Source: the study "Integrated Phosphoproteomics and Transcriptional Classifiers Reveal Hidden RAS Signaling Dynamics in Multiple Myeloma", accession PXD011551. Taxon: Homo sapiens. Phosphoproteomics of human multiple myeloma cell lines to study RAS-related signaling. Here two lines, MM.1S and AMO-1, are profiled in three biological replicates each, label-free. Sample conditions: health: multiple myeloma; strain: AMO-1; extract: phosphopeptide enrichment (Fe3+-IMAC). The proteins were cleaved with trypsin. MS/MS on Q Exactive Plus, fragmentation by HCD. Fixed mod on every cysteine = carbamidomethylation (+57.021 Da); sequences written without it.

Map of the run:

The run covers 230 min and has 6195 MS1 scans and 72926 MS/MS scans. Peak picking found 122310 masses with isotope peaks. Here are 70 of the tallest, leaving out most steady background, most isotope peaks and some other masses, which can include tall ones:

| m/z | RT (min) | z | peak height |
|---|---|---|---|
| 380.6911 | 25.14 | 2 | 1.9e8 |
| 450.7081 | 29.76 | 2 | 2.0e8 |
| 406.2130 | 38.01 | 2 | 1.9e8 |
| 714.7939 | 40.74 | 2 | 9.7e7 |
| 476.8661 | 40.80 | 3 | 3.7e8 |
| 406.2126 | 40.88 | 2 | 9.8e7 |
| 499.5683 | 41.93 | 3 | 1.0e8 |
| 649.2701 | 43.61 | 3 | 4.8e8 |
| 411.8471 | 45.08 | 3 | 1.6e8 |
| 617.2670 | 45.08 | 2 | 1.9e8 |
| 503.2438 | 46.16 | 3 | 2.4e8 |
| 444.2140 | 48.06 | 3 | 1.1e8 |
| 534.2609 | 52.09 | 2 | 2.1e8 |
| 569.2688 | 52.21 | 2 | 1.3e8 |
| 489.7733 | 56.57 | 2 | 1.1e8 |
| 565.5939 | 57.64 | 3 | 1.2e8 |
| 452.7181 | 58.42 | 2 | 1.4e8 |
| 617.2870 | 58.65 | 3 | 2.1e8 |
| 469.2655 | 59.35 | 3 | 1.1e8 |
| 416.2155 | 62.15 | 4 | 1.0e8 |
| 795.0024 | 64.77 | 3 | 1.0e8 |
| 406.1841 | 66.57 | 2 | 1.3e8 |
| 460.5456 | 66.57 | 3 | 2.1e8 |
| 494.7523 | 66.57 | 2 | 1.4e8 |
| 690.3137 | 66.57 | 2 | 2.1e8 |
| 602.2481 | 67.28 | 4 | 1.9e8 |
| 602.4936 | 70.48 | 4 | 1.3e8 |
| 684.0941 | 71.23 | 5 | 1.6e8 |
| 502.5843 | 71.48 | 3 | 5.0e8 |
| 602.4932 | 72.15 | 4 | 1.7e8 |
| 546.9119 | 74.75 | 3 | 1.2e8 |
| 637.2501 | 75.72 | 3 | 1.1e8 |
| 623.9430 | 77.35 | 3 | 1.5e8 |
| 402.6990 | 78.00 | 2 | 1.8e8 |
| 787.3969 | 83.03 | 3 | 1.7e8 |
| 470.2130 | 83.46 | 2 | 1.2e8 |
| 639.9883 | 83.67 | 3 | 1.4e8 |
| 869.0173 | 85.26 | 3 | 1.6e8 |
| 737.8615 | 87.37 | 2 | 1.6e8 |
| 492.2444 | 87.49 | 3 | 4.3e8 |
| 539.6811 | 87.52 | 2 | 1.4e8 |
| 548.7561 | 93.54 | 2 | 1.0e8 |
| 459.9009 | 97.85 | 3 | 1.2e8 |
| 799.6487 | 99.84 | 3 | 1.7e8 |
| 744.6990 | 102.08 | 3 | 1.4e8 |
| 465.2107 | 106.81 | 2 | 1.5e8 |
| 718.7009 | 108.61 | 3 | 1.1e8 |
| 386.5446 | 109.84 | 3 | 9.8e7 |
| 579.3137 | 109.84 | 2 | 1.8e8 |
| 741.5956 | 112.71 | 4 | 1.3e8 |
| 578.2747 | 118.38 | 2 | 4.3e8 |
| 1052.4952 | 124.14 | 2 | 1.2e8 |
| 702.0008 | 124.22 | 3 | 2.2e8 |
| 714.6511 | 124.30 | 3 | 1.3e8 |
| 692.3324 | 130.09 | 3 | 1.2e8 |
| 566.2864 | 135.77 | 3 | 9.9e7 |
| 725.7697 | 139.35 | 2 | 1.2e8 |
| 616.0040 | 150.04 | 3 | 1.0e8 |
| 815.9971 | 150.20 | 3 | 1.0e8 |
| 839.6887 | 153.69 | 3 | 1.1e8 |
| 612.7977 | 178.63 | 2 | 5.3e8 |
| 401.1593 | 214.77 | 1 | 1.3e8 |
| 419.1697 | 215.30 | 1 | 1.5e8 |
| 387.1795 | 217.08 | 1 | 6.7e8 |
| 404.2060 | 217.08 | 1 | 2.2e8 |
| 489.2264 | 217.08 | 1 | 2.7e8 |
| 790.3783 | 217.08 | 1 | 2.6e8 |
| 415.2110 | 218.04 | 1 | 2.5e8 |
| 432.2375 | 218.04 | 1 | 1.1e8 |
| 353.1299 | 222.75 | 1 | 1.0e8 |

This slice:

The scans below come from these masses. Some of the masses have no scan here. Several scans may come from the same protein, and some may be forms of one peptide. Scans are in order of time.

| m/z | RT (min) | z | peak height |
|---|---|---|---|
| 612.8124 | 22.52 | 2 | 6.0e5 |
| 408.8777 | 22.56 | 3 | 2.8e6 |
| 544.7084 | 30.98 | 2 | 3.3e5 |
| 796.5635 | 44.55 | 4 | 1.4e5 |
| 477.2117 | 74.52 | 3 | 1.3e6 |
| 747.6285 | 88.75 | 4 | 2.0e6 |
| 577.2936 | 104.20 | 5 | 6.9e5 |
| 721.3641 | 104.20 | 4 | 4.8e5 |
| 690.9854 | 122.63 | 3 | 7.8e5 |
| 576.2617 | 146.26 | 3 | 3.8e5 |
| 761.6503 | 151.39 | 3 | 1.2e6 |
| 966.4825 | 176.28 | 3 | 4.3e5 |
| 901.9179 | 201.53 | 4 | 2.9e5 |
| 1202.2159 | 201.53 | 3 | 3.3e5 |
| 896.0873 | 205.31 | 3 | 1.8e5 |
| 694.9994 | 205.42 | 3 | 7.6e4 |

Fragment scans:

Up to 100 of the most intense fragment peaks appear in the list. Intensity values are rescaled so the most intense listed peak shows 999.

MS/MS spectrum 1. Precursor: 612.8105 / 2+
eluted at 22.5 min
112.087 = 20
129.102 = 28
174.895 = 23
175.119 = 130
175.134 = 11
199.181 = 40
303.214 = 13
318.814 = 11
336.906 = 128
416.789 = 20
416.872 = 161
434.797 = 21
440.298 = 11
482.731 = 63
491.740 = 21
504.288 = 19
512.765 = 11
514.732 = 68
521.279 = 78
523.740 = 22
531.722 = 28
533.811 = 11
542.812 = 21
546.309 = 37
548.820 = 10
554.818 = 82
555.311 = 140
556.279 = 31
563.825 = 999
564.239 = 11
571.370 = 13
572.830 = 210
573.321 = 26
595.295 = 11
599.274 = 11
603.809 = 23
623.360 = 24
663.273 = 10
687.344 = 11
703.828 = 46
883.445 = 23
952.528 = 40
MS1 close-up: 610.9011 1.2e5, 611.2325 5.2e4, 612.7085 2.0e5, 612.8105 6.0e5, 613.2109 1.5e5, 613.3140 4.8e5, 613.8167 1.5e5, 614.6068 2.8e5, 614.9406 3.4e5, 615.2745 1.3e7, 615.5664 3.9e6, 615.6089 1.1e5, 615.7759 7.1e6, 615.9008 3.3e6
Matched peaks: 112.09 = immonium R-NH3, 175.12 = y1, 199.18 = a2, 303.21 = y2, 440.30 = b4, 504.29 = y4, 563.83 = prec-H3PO4++, 603.81 = prec-H2O++, 623.36 = b6-H3PO4, 952.53 = b9-H3PO4
ID: LLGRNS(+79.97)NSKR (very likely)

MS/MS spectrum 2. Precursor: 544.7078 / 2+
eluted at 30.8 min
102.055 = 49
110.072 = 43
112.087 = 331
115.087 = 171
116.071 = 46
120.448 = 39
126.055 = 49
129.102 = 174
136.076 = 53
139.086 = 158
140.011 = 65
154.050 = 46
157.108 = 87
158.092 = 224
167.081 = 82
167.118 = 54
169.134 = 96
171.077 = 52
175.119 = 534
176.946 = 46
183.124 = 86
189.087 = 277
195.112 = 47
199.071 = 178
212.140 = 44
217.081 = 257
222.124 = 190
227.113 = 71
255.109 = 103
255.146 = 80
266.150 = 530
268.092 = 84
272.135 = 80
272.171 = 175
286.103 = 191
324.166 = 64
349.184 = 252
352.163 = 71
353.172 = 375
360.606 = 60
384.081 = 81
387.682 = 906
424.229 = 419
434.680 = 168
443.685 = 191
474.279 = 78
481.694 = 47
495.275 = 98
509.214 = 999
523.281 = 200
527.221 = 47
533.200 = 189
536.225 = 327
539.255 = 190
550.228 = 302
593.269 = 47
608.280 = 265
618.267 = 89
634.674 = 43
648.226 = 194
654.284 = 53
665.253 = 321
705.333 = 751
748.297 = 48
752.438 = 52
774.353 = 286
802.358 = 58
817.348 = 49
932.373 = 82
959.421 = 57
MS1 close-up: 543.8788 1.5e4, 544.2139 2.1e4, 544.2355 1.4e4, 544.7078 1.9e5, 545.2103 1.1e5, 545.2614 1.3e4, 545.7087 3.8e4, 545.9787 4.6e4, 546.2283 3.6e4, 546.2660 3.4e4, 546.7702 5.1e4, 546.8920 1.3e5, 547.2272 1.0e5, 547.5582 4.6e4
Matched peaks: 102.06 = immonium E, 112.09 = immonium R-NH3, 157.11 = y1-H2O, 158.09 = y1-NH3, 175.12 = y1, 189.09 = a2, 199.07 = b2-H2O, 217.08 = b2, 255.11 = y4++, 286.10 = b3-H3PO4, 349.18 = y3, 353.17 = y6++, 384.08 = b3, 387.68 = y7-H3PO4++, 509.21 = y4, 608.28 = y5, 705.33 = y6, 774.35 = y7-H3PO4
ID: SES(+79.97)PVCSSR (near certain)

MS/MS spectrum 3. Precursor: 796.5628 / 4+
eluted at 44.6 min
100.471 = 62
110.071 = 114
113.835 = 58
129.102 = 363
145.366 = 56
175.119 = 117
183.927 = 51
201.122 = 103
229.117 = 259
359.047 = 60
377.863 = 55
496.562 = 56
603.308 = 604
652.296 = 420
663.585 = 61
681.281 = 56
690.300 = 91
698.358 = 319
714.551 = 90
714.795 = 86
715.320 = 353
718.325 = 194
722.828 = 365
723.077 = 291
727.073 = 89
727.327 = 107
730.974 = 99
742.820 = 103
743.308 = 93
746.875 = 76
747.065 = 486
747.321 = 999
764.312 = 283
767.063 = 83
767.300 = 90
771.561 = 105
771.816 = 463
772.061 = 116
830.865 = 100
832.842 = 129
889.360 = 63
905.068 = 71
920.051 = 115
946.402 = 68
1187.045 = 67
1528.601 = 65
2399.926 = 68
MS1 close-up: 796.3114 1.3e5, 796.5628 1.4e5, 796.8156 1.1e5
Matched peaks: none made
ID: unassigned

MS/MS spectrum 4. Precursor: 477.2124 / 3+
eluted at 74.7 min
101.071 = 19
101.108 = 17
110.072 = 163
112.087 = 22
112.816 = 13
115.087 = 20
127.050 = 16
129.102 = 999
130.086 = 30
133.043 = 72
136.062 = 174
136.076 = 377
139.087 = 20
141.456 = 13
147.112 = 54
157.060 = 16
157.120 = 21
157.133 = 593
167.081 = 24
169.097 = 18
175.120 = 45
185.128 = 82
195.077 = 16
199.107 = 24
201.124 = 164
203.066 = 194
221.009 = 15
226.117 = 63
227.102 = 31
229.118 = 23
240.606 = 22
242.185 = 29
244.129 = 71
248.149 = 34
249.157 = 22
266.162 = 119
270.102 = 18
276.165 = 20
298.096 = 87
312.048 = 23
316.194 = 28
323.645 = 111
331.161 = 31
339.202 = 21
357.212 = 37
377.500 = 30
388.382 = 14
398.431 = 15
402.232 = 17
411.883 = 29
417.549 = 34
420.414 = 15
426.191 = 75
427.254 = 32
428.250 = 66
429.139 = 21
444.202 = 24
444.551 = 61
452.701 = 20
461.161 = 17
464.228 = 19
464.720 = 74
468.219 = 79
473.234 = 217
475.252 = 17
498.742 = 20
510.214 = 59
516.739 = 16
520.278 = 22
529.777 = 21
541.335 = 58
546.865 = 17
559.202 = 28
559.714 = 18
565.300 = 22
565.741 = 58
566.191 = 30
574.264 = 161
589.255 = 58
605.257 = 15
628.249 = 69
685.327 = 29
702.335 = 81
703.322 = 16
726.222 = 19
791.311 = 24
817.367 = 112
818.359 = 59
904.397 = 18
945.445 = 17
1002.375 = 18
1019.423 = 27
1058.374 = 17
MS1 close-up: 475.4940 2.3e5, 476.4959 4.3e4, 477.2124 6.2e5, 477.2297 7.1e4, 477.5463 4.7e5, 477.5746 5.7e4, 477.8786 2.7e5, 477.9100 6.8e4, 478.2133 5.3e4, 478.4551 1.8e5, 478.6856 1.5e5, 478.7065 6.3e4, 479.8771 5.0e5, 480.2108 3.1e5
Matched peaks: 101.11 = immonium K, 110.07 = immonium H, 133.04 = immonium C(cam), 136.08 = immonium Y, 157.13 = a2, 185.13 = b2, 203.07 = y2-H3PO4, 331.16 = y3-H3PO4, 357.21 = int. LKD, 426.19 = int. CHK, 428.25 = b4, 429.14 = y3, 444.55 = prec-H3PO4+++, 452.70 = y7-H3PO4++, 461.16 = int. YCH, 468.22 = y4-H3PO4, 510.21 = y8-H3PO4++, 520.28 = int. KDLY, 541.34 = b5, 559.20 = y8++, 565.30 = b9++, 566.19 = y4, 574.26 = y9-H3PO4++, 589.26 = int. YCHK, 628.25 = y5-H3PO4, 726.22 = y5, 791.31 = y6-H3PO4, 904.40 = y7-H3PO4, 1002.38 = y7, 1019.42 = y8-H3PO4
ID: ALKDLYCHKS(+79.97)D (near certain)

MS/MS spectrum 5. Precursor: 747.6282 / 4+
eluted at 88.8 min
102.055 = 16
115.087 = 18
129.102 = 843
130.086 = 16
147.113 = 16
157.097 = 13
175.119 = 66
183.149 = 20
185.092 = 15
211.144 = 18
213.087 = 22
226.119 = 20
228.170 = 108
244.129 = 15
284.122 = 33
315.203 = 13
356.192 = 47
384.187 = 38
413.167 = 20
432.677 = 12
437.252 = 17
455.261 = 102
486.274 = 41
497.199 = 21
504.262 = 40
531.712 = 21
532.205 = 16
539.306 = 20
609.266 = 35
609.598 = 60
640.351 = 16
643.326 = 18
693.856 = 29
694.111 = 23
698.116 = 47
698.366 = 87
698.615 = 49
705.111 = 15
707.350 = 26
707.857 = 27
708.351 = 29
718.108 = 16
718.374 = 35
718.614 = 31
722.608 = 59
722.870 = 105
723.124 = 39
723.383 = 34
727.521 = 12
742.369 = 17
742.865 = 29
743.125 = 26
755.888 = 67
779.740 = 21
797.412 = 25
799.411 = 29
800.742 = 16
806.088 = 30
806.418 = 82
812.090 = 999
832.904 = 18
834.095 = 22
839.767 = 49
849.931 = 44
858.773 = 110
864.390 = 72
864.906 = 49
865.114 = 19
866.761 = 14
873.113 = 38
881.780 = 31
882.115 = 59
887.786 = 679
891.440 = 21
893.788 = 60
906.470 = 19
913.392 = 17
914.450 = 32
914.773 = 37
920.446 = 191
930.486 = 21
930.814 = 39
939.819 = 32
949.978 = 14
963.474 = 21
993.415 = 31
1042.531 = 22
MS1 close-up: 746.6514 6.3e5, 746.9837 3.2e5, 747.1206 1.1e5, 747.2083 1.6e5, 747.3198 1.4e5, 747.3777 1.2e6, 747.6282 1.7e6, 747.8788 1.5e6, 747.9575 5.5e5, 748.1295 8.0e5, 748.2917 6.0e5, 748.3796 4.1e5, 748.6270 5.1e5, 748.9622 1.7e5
Matched peaks: none made
ID: unassigned

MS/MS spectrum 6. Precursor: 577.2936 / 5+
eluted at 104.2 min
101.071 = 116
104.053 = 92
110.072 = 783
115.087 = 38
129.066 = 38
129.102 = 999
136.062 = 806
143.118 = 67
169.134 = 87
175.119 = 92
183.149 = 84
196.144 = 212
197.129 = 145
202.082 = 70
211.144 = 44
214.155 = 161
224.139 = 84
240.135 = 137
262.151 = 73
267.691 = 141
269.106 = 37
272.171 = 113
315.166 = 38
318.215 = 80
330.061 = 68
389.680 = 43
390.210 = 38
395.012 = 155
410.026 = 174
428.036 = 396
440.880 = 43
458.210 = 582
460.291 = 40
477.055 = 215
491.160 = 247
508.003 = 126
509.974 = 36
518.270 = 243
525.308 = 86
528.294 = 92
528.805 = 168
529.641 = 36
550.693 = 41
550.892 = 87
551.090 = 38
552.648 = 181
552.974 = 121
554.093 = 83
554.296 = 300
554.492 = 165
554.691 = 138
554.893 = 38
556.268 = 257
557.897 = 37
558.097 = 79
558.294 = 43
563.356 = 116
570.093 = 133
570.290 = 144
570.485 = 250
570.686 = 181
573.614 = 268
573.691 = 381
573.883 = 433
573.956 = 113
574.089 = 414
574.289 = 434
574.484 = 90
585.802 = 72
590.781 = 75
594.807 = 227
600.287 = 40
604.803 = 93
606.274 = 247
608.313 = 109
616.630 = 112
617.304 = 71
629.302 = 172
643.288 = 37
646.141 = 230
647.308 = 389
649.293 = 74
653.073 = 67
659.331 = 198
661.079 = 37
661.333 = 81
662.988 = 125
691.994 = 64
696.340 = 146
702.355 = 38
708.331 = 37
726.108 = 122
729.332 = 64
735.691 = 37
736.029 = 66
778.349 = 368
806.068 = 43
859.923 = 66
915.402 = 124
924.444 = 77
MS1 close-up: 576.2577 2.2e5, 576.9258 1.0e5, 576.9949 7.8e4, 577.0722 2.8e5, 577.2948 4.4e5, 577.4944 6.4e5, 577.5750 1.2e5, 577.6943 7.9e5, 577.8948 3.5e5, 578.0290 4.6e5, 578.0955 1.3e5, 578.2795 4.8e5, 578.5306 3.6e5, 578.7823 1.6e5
Matched peaks: 101.07 = a1, 104.05 = immonium M, 110.07 = immonium H, 175.12 = y1, 214.16 = a2, 224.14 = b2-H2O, 262.15 = y2, 389.68 = y6++, 390.21 = y3, 458.21 = y7++, 460.29 = b8-H2O++, 518.27 = y4, 525.31 = b9-NH3++, 556.27 = y9++, 563.36 = b5-NH3, 573.69 = prec-H2O^5, 573.88 = prec-NH3^5, 574.09 = prec-NH3^5 isotope, 574.29 = prec-NH3^5 2nd isotope, 590.78 = y10-H3PO4++, 606.27 = y15+++, 629.30 = y5-H2O, 647.31 = y5, 649.29 = y16+++, 691.99 = y17+++, 778.35 = y6, 859.92 = y15-H3PO4++, 915.40 = y7, 924.44 = y16-H3PO4++
ID: QIKPLTQKEPVRADS(+79.97)PVHMEQQSR (near certain)

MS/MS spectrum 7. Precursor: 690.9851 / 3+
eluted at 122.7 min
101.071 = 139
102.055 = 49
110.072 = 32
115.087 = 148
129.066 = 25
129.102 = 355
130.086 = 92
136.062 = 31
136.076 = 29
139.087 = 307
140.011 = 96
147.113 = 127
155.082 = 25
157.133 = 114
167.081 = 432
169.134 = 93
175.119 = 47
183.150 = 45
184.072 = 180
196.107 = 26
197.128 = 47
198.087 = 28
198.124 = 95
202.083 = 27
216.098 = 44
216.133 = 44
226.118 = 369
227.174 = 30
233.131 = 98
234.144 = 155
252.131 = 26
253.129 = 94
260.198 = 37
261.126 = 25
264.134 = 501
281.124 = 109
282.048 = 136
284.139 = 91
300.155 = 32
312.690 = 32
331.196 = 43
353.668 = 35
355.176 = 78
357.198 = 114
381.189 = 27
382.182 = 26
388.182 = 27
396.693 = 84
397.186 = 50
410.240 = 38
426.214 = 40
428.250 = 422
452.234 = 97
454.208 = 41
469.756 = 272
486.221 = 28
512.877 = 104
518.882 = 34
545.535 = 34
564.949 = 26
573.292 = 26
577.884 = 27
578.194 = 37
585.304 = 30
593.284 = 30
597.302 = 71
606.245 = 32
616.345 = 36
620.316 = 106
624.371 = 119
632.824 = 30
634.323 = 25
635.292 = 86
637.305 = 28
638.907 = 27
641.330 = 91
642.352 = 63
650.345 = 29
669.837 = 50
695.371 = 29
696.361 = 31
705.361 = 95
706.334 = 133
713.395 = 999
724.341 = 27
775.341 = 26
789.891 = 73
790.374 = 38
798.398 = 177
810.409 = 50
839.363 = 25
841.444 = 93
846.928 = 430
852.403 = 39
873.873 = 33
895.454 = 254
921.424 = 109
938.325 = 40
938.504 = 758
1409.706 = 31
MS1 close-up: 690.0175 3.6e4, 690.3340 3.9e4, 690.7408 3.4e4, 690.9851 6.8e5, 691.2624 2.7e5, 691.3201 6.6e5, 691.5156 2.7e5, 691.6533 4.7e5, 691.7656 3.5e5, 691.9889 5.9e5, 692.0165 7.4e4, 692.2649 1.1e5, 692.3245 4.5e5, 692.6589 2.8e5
Matched peaks: 101.07 = immonium Q, 102.06 = immonium E, 129.10 = y1-H2O, 130.09 = y1-NH3, 147.11 = y1, 184.07 = b3-H3PO4, 198.09 = int. SQ-H2O, 198.12 = int. QP-CO, 202.08 = int. NS, 216.10 = int. SQ, 216.13 = y2-H2O, 226.12 = int. QP, 234.14 = y2, 281.12 = b4-H3PO4, 282.05 = b3, 284.14 = int. PW, 300.16 = y5-NH3++, 355.18 = int. PWA, 357.20 = y6++, 381.19 = int. PPW, 426.21 = int. PWAA, 469.76 = y8++, 597.30 = y16+++, 616.35 = y5, 634.32 = y11++, 635.29 = b7-H3PO4, 637.31 = int. PPWAAN, 669.84 = y12++, 695.37 = y6-H2O, 696.36 = y6-NH3, 705.36 = y13++, 706.33 = b8-H3PO4, 713.40 = y6, 789.89 = y14-NH3++, 798.40 = y14++, 841.44 = y7, 846.93 = y15++, 895.45 = y16++, 938.50 = y8, 1409.71 = y13
ID: GGS(+79.97)PPWAANSQPQPPRESK (near certain)

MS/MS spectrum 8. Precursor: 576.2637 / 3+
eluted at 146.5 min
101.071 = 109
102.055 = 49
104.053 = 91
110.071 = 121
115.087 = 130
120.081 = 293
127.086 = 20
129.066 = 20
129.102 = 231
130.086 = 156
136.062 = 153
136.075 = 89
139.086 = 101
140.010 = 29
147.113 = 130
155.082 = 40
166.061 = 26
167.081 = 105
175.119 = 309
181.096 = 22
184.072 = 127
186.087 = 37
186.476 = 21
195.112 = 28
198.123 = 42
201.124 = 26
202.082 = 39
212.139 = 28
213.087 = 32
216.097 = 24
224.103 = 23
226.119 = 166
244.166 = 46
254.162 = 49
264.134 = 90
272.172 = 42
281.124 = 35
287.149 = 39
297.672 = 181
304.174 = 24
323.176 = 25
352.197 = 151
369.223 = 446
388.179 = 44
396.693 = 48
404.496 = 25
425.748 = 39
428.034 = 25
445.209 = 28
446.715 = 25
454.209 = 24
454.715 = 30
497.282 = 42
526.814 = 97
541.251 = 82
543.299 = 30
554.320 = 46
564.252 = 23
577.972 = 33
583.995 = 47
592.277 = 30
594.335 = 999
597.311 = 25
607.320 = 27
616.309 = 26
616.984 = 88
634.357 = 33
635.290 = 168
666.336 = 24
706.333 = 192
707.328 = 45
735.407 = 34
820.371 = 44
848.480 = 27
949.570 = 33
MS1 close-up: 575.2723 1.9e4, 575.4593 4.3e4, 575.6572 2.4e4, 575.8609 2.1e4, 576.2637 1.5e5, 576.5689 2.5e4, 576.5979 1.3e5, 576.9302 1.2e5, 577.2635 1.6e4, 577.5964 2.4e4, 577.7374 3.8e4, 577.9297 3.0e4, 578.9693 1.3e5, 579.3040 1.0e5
Compared with scan 7, the neutral mass is about 344.16 Da lighter. Moved by the same mass, divided by the ion's charge: scan 7's y6 to 369.22 (y3 here), y7 to 497.28 (y4 here), y8 to 594.34 (y5 here), y8++ to 297.67 (y5++ here).
Matched peaks: 101.07 = immonium Q, 175.12 = y1, 184.07 = b3-H3PO4, 186.09 = int. AN, 195.11 = int. PP, 198.12 = int. QP-CO, 202.08 = int. NS, 216.10 = int. SQ, 226.12 = int. QP, 254.16 = y2-H2O, 272.17 = y2, 281.12 = b4-H3PO4, 297.67 = y5++, 352.20 = y3-NH3, 369.22 = y3, 497.28 = y4, 564.25 = b6-H3PO4, 594.34 = y5, 635.29 = b7-H3PO4, 706.33 = b8-H3PO4, 820.37 = b9-H3PO4
ID: GGS(+79.97)PPWAANSQPQPPR (very likely) / GGSPPWAANS(+79.97)QPQPPR (long shot)

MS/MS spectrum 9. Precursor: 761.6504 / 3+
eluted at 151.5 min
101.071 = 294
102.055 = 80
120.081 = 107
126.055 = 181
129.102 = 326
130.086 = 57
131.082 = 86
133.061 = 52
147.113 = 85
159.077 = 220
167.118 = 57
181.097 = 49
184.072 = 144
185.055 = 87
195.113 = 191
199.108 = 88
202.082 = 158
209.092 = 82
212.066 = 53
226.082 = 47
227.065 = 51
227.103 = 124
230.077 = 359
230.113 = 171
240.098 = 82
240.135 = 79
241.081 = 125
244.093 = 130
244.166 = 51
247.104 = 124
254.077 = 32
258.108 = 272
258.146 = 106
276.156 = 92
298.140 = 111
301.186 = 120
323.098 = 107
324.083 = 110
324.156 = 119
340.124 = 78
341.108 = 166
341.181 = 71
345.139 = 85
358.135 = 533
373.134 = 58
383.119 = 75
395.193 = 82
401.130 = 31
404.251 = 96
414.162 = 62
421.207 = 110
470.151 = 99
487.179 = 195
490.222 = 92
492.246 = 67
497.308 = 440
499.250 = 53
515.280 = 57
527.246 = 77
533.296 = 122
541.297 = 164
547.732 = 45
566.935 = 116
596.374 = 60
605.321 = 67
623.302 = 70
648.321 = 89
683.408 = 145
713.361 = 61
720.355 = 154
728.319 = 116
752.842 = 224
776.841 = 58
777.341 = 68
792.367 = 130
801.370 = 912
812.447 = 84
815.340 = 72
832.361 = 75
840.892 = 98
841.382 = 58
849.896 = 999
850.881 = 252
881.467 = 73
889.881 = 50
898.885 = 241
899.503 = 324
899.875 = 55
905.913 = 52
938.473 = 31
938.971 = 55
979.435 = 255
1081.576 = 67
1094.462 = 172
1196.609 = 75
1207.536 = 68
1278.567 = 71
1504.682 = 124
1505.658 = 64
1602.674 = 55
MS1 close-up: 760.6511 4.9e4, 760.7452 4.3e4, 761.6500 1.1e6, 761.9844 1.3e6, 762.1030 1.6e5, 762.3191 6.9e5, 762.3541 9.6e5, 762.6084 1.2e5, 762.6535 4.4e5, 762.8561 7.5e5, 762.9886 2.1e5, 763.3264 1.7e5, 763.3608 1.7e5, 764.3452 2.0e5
Matched peaks: 101.07 = immonium Q, 102.06 = immonium E, 120.08 = immonium F, 129.10 = y1-H2O, 130.09 = y1-NH3, 147.11 = y1, 167.12 = int. PP-CO, 195.11 = int. PP, 199.11 = int. EP-CO, 202.08 = a2, 209.09 = int. EP-H2O, 212.07 = b2-H2O, 227.10 = int. EP, 230.08 = b2, 230.11 = int. QE-CO, 240.10 = int. QE-H2O, 244.09 = int. DQ, 258.11 = int. QE, 258.15 = y2-H2O, 276.16 = y2, 298.14 = int. PEA, 324.16 = int. EPP, 340.12 = b3-H2O, 341.11 = b3-NH3, 358.14 = b3, 373.13 = int. DQE, 395.19 = int. PPEA, 404.25 = y3, 421.21 = int. EPPP, 470.15 = b4-NH3, 487.18 = b4, 490.22 = y8-H3PO4++, 492.25 = int. PPPEA, 515.28 = y4-H2O, 533.30 = y4, 547.73 = y9-H3PO4++, 623.30 = int. PPEALD, 648.32 = y5, 752.84 = y13-H3PO4++, 801.37 = y14-H3PO4++, 832.36 = y7-H3PO4, 849.90 = y15-H3PO4++, 889.88 = y15-H2O++, 898.89 = y15++, 979.44 = y8-H3PO4, 1094.46 = y9-H3PO4, 1504.68 = y13-H3PO4
ID: NDQEPPPEALDFS(+79.97)DDEKEK (near certain)

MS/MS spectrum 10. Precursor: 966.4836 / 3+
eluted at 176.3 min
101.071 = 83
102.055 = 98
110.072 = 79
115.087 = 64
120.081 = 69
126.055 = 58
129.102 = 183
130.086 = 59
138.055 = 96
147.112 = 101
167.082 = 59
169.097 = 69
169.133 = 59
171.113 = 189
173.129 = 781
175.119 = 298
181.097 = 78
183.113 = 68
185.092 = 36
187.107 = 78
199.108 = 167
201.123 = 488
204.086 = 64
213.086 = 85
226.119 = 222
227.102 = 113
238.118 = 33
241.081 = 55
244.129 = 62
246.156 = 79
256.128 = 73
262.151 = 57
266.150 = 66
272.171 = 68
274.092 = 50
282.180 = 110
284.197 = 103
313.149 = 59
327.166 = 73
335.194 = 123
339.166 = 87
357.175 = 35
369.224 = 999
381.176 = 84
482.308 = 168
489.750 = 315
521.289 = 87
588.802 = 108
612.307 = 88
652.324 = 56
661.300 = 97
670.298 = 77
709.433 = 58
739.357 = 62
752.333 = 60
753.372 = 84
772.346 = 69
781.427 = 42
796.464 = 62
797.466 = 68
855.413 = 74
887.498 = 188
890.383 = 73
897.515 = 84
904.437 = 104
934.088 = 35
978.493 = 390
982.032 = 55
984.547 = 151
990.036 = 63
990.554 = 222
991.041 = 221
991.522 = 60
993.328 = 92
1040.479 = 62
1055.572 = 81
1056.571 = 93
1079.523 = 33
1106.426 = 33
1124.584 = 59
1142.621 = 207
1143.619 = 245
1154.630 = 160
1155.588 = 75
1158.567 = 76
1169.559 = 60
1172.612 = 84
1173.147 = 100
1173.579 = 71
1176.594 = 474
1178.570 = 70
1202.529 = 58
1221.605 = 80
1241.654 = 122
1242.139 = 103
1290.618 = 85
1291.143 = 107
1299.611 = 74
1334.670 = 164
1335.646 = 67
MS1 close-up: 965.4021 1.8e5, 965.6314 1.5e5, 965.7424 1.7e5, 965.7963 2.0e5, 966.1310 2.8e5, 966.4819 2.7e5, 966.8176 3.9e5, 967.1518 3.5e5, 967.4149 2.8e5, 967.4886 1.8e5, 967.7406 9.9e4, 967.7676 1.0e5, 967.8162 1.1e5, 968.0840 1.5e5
Matched peaks: 101.07 = immonium Q, 129.10 = y1-H2O, 130.09 = y1-NH3, 147.11 = y1, 173.13 = a2, 183.11 = b2-H2O, 201.12 = b2, 226.12 = int. SVG-H2O, 238.12 = int. GTP-H2O, 244.13 = int. SVG, 256.13 = int. GTP, 282.18 = b3-H2O, 327.17 = int. TPQ, 335.19 = y3, 357.18 = int. GTPT, 489.75 = y9++, 521.29 = y5, 588.80 = y11++, 652.32 = y6, 753.37 = y7, 887.50 = b9, 978.49 = y9, 984.55 = b10, 1079.52 = y10, 1154.63 = b12-H2O, 1155.59 = b12-NH3, 1158.57 = y11-H2O, 1169.56 = y22-NH3++, 1172.61 = b12, 1176.59 = y11, 1290.62 = y25-H2O++, 1299.61 = y25++, 1334.67 = y13
ID: LSVGSVTSRPSTPT(+79.97)LGTPTPQTMSVSTK (toss-up) / LSVGSVTSRPST(+79.97)PTLGTPTPQTMSVSTK (long shot) / LSVGSVTSRPS(+79.97)TPTLGTPTPQTMSVSTK (long shot) / LSVGSVTSRPSTPTLGT(+79.97)PTPQTMSVSTK (long shot)

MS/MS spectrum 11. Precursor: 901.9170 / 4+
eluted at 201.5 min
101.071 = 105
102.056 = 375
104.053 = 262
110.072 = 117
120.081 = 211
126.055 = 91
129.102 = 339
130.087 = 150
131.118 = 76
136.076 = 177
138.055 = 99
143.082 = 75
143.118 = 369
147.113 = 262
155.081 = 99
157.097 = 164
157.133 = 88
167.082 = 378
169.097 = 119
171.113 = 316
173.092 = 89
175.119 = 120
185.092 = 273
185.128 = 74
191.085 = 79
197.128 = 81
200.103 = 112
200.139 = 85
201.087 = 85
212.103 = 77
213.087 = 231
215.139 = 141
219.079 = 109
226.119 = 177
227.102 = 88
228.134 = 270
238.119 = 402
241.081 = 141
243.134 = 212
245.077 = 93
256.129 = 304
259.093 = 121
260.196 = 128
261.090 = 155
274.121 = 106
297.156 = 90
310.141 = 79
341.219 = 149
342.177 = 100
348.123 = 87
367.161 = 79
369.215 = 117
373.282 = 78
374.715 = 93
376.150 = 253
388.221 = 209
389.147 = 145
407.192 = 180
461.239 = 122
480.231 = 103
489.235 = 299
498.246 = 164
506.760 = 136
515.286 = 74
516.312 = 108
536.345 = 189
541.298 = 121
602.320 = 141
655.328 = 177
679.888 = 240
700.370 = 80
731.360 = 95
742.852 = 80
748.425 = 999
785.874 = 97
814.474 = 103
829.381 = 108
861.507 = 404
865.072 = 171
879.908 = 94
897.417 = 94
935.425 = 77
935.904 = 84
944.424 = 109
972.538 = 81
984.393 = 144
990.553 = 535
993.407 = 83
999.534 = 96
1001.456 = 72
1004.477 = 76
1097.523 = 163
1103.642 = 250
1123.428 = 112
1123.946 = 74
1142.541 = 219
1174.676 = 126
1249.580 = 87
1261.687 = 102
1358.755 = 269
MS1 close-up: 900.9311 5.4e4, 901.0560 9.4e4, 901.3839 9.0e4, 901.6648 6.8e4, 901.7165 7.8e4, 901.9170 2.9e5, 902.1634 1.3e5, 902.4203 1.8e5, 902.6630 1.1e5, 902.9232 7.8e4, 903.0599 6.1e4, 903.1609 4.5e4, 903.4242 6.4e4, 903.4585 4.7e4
Matched peaks: 102.06 = immonium E, 104.05 = immonium M, 129.10 = y1-H2O, 130.09 = y1-NH3, 136.08 = immonium Y, 147.11 = y1, 200.14 = a2, 228.13 = b2, 238.12 = int. PSA-H2O, 256.13 = int. PSA, 260.20 = y2, 342.18 = b3, 348.12 = int. SME, 369.22 = int. PSAI, 373.28 = y3, 374.72 = y6++, 376.15 = int. PDY, 489.24 = int. LPDY, 536.35 = y4, 602.32 = int. PDYLI, 679.89 = y12++, 748.43 = y6, 861.51 = y7, 897.42 = prec-NH3++++, 944.42 = b19-H3PO4++, 972.54 = y8-H2O, 984.39 = b19-H2O++, 990.55 = y8, 993.41 = b19++, 1103.64 = y9, 1123.43 = b21++, 1174.68 = y10, 1261.69 = y11, 1358.76 = y12
ID: LNNSS(+79.97)PNSSGGVKEDCTASMEPSAIELPDYLIK isolated at M+1 (toss-up) / LNNS(+79.97)SPNSSGGVKEDCTASMEPSAIELPDYLIK isolated at M+1 (long shot) / LNNSSPNS(+79.97)SGGVKEDCTASMEPSAIELPDYLIK isolated at M+1 (long shot) / LNNSSPNSS(+79.97)GGVKEDCTASMEPSAIELPDYLIK isolated at M+1 (long shot)

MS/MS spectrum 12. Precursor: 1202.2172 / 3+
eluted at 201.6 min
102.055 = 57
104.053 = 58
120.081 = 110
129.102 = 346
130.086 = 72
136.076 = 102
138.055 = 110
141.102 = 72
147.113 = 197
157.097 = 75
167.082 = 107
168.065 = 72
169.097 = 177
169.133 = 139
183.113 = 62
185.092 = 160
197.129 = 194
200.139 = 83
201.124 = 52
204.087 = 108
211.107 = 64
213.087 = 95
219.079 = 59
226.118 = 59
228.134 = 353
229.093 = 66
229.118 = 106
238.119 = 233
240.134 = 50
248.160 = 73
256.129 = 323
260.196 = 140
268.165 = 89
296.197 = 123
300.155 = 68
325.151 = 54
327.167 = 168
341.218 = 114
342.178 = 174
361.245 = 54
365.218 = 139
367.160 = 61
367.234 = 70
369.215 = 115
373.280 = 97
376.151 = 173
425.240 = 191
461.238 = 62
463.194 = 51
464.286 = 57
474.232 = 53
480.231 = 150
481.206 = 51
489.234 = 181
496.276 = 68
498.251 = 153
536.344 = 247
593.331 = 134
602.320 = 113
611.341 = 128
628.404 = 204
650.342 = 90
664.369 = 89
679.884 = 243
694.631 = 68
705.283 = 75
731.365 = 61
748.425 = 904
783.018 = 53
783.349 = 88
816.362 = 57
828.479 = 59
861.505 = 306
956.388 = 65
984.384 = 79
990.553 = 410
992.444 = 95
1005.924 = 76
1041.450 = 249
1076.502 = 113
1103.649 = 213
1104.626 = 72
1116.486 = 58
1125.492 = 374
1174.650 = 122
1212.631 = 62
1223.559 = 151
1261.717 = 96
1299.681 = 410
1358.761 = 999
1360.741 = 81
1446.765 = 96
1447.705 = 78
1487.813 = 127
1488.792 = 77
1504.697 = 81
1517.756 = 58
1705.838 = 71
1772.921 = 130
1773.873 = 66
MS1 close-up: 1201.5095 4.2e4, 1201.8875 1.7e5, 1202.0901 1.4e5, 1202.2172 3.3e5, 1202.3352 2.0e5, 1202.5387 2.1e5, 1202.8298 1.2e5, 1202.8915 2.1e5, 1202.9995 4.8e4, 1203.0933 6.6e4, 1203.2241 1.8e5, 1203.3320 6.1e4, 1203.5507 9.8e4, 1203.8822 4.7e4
Matched peaks: 102.06 = immonium E, 104.05 = immonium M, 129.10 = y1-H2O, 130.09 = y1-NH3, 136.08 = immonium Y, 147.11 = y1, 200.14 = a2, 211.11 = b2-NH3, 228.13 = b2, 238.12 = int. PSA-H2O, 256.13 = int. PSA, 260.20 = y2, 325.15 = b3-NH3, 342.18 = b3, 369.22 = int. PSAI, 373.28 = y3, 376.15 = int. PDY, 489.23 = int. LPDY, 536.34 = y4, 602.32 = int. PDYLI, 611.34 = int. PSAIEL, 679.88 = y12++, 748.43 = y6, 861.51 = y7, 984.38 = b19-H2O++, 990.55 = y8, 1103.65 = y9, 1261.72 = y11, 1358.76 = y12, 1487.81 = y13, 1504.70 = y28++
ID: LNNSS(+79.97)PNSSGGVKEDCTASMEPSAIELPDYLIK isolated at M+1 (toss-up) / LNNSSPNSSGGVKEDCTAS(+79.97)MEPSAIELPDYLIK isolated at M+1 (long shot) / LNNSSPNS(+79.97)SGGVKEDCTASMEPSAIELPDYLIK isolated at M+1 (long shot) / LNNSSPNSS(+79.97)GGVKEDCTASMEPSAIELPDYLIK isolated at M+1 (long shot)

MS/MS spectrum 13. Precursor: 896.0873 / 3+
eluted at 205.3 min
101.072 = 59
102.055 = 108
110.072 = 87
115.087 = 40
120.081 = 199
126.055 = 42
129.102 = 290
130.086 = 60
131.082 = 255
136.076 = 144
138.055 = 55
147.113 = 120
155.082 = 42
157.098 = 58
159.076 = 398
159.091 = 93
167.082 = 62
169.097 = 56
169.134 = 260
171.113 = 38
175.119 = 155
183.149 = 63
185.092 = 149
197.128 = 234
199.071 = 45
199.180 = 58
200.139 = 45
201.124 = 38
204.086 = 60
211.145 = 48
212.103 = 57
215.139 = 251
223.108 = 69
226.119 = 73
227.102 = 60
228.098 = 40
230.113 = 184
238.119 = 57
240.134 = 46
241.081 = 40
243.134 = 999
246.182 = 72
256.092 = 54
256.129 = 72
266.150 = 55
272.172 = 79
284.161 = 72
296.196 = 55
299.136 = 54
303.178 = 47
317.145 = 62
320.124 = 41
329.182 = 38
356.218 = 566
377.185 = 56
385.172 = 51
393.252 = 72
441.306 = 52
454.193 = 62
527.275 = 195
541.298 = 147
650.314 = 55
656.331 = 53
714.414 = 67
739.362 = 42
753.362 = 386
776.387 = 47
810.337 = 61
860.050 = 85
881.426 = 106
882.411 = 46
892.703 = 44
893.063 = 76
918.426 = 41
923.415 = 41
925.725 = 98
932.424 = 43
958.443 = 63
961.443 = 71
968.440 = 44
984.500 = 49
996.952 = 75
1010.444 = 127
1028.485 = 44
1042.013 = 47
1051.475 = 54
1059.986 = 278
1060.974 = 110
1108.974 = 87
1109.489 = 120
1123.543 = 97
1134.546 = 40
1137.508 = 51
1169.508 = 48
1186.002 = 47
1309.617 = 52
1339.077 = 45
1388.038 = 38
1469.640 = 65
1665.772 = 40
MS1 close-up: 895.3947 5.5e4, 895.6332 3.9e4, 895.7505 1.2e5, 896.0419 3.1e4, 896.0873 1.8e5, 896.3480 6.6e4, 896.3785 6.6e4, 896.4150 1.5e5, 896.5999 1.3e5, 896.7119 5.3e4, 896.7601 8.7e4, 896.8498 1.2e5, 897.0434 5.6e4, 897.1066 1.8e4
Matched peaks: 101.07 = immonium Q, 102.06 = immonium E, 110.07 = immonium H, 159.09 = immonium W, 175.12 = y1, 215.14 = a2, 238.12 = int. PSA-H2O, 243.13 = b2, 256.13 = int. PSA, 303.18 = y2, 356.22 = b3, 377.19 = y6++, 385.17 = int. PSAE, 527.28 = y4, 753.36 = y6, 881.43 = y7, 932.42 = y15-H3PO4++, 1059.99 = y18-H3PO4++, 1108.97 = y18++, 1123.54 = y9, 1309.62 = y10, 1469.64 = y11, 1665.77 = y13
ID: LELLPSAES(+79.97)PVCWLEQPESHQR isolated at M+1 (very likely)

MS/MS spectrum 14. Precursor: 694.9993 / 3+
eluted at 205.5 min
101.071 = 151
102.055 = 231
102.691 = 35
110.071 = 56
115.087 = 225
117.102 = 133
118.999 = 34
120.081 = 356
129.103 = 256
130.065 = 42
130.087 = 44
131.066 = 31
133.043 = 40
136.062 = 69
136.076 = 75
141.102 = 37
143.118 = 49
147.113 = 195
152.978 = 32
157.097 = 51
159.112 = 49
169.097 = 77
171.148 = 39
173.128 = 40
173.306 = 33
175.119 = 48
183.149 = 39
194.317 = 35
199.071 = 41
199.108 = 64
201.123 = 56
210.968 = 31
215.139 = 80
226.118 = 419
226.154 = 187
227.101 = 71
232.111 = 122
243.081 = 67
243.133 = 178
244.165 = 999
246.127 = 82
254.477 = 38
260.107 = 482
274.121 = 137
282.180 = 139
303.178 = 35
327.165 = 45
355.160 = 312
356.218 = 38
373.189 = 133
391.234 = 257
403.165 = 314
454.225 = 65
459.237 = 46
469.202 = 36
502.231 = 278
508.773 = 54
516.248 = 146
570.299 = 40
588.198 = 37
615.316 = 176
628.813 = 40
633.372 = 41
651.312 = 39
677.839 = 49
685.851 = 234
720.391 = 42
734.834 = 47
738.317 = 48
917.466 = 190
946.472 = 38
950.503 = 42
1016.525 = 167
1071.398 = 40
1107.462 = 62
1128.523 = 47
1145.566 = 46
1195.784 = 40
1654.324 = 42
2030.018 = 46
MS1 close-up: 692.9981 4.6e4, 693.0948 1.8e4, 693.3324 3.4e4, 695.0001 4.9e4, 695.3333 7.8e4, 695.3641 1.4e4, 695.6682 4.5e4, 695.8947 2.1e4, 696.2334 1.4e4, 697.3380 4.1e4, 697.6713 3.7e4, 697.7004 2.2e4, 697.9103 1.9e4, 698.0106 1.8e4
Matched peaks: 101.07 = immonium Q, 102.06 = immonium E, 120.08 = immonium F, 129.10 = y1-H2O, 130.09 = y1-NH3, 133.04 = immonium C(cam), 147.11 = y1, 215.14 = int. LE-CO, 226.12 = int. PQ, 226.15 = y2-H2O, 232.11 = a2, 243.13 = int. LE, 244.17 = y2, 246.13 = int. CL-CO, 260.11 = b2, 274.12 = int. CL, 355.16 = int. PQE, 356.22 = int. LEI, 373.19 = b3, 391.23 = y3, 403.17 = int. CLE, 459.24 = y8-H3PO4++, 502.23 = b4, 508.77 = y9-H3PO4++, 516.25 = int. CLEI, 615.32 = b5, 685.85 = y12-H3PO4++, 720.39 = y6, 734.83 = y12++, 917.47 = y8-H3PO4, 1016.53 = y9-H3PO4, 1145.57 = y10-H3PO4
ID: VCLEIPQEVS(+79.97)QSELFPK (near certain)

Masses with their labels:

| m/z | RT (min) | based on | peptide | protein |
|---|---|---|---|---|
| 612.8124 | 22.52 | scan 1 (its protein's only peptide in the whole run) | LLGRNS(+79.97)NSKR | CSDE1 (rests on one peptide) |
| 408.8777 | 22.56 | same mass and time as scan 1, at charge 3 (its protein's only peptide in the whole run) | LLGRNS(+79.97)NSKR | CSDE1 (rests on one peptide) |
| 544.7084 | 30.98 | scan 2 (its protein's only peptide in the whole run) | SES(+79.97)PVCSSR | ELL2 (rests on one peptide) |
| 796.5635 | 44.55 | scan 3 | unknown | - |
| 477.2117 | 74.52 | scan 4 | ALKDLYCHKS(+79.97)D | CREB1 |
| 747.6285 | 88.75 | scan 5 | unknown | - |
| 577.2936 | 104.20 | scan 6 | QIKPLTQKEPVRADS(+79.97)PVHMEQQSR | MED26 |
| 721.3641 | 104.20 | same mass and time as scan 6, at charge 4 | QIKPLTQKEPVRADS(+79.97)PVHMEQQSR | MED26 |
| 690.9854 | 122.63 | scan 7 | GGS(+79.97)PPWAANSQPQPPRESK | MYLK |
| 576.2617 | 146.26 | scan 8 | GGS(+79.97)PPWAANSQPQPPR (site uncertain) | MYLK |
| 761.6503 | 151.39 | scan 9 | NDQEPPPEALDFS(+79.97)DDEKEK | NAF1 |
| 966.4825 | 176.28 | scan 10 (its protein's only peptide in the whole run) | LSVGSVTSRPSTPT(+79.97)LGTPTPQTMSVSTK (site uncertain) | TAF9 (rests on one peptide) |
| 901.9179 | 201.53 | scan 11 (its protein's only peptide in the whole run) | LNNSS(+79.97)PNSSGGVKEDCTASMEPSAIELPDYLIK isolated at M+1 (site uncertain) | ELL2 (rests on one peptide) |
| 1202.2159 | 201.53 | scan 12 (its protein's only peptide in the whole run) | LNNSS(+79.97)PNSSGGVKEDCTASMEPSAIELPDYLIK isolated at M+1 (site uncertain) | ELL2 (rests on one peptide) |
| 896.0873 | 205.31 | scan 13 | LELLPSAES(+79.97)PVCWLEQPESHQR isolated at M+1 | MED26 |
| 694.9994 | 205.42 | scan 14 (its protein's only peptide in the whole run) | VCLEIPQEVS(+79.97)QSELFPK | KDM4A (rests on one peptide) |

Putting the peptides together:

- Scans 2, 11 and 12: 2 peptides of RNA polymerase II elongation factor ELL2 (ELL2, O00472). These scans cover residues 303-311 and 499-531 of its 640 residues.
- Scans 6 and 13: 2 peptides of Mediator of RNA polymerase II transcription subunit 26 (MED26, O95402). These scans cover residues 329-350 and 433-456 of its 600 residues.
- Scans 7 and 8: 2 peptides of Myosin light chain kinase, smooth muscle (MYLK, Q15746). These scans cover residues 303-321 of its 1914 residues.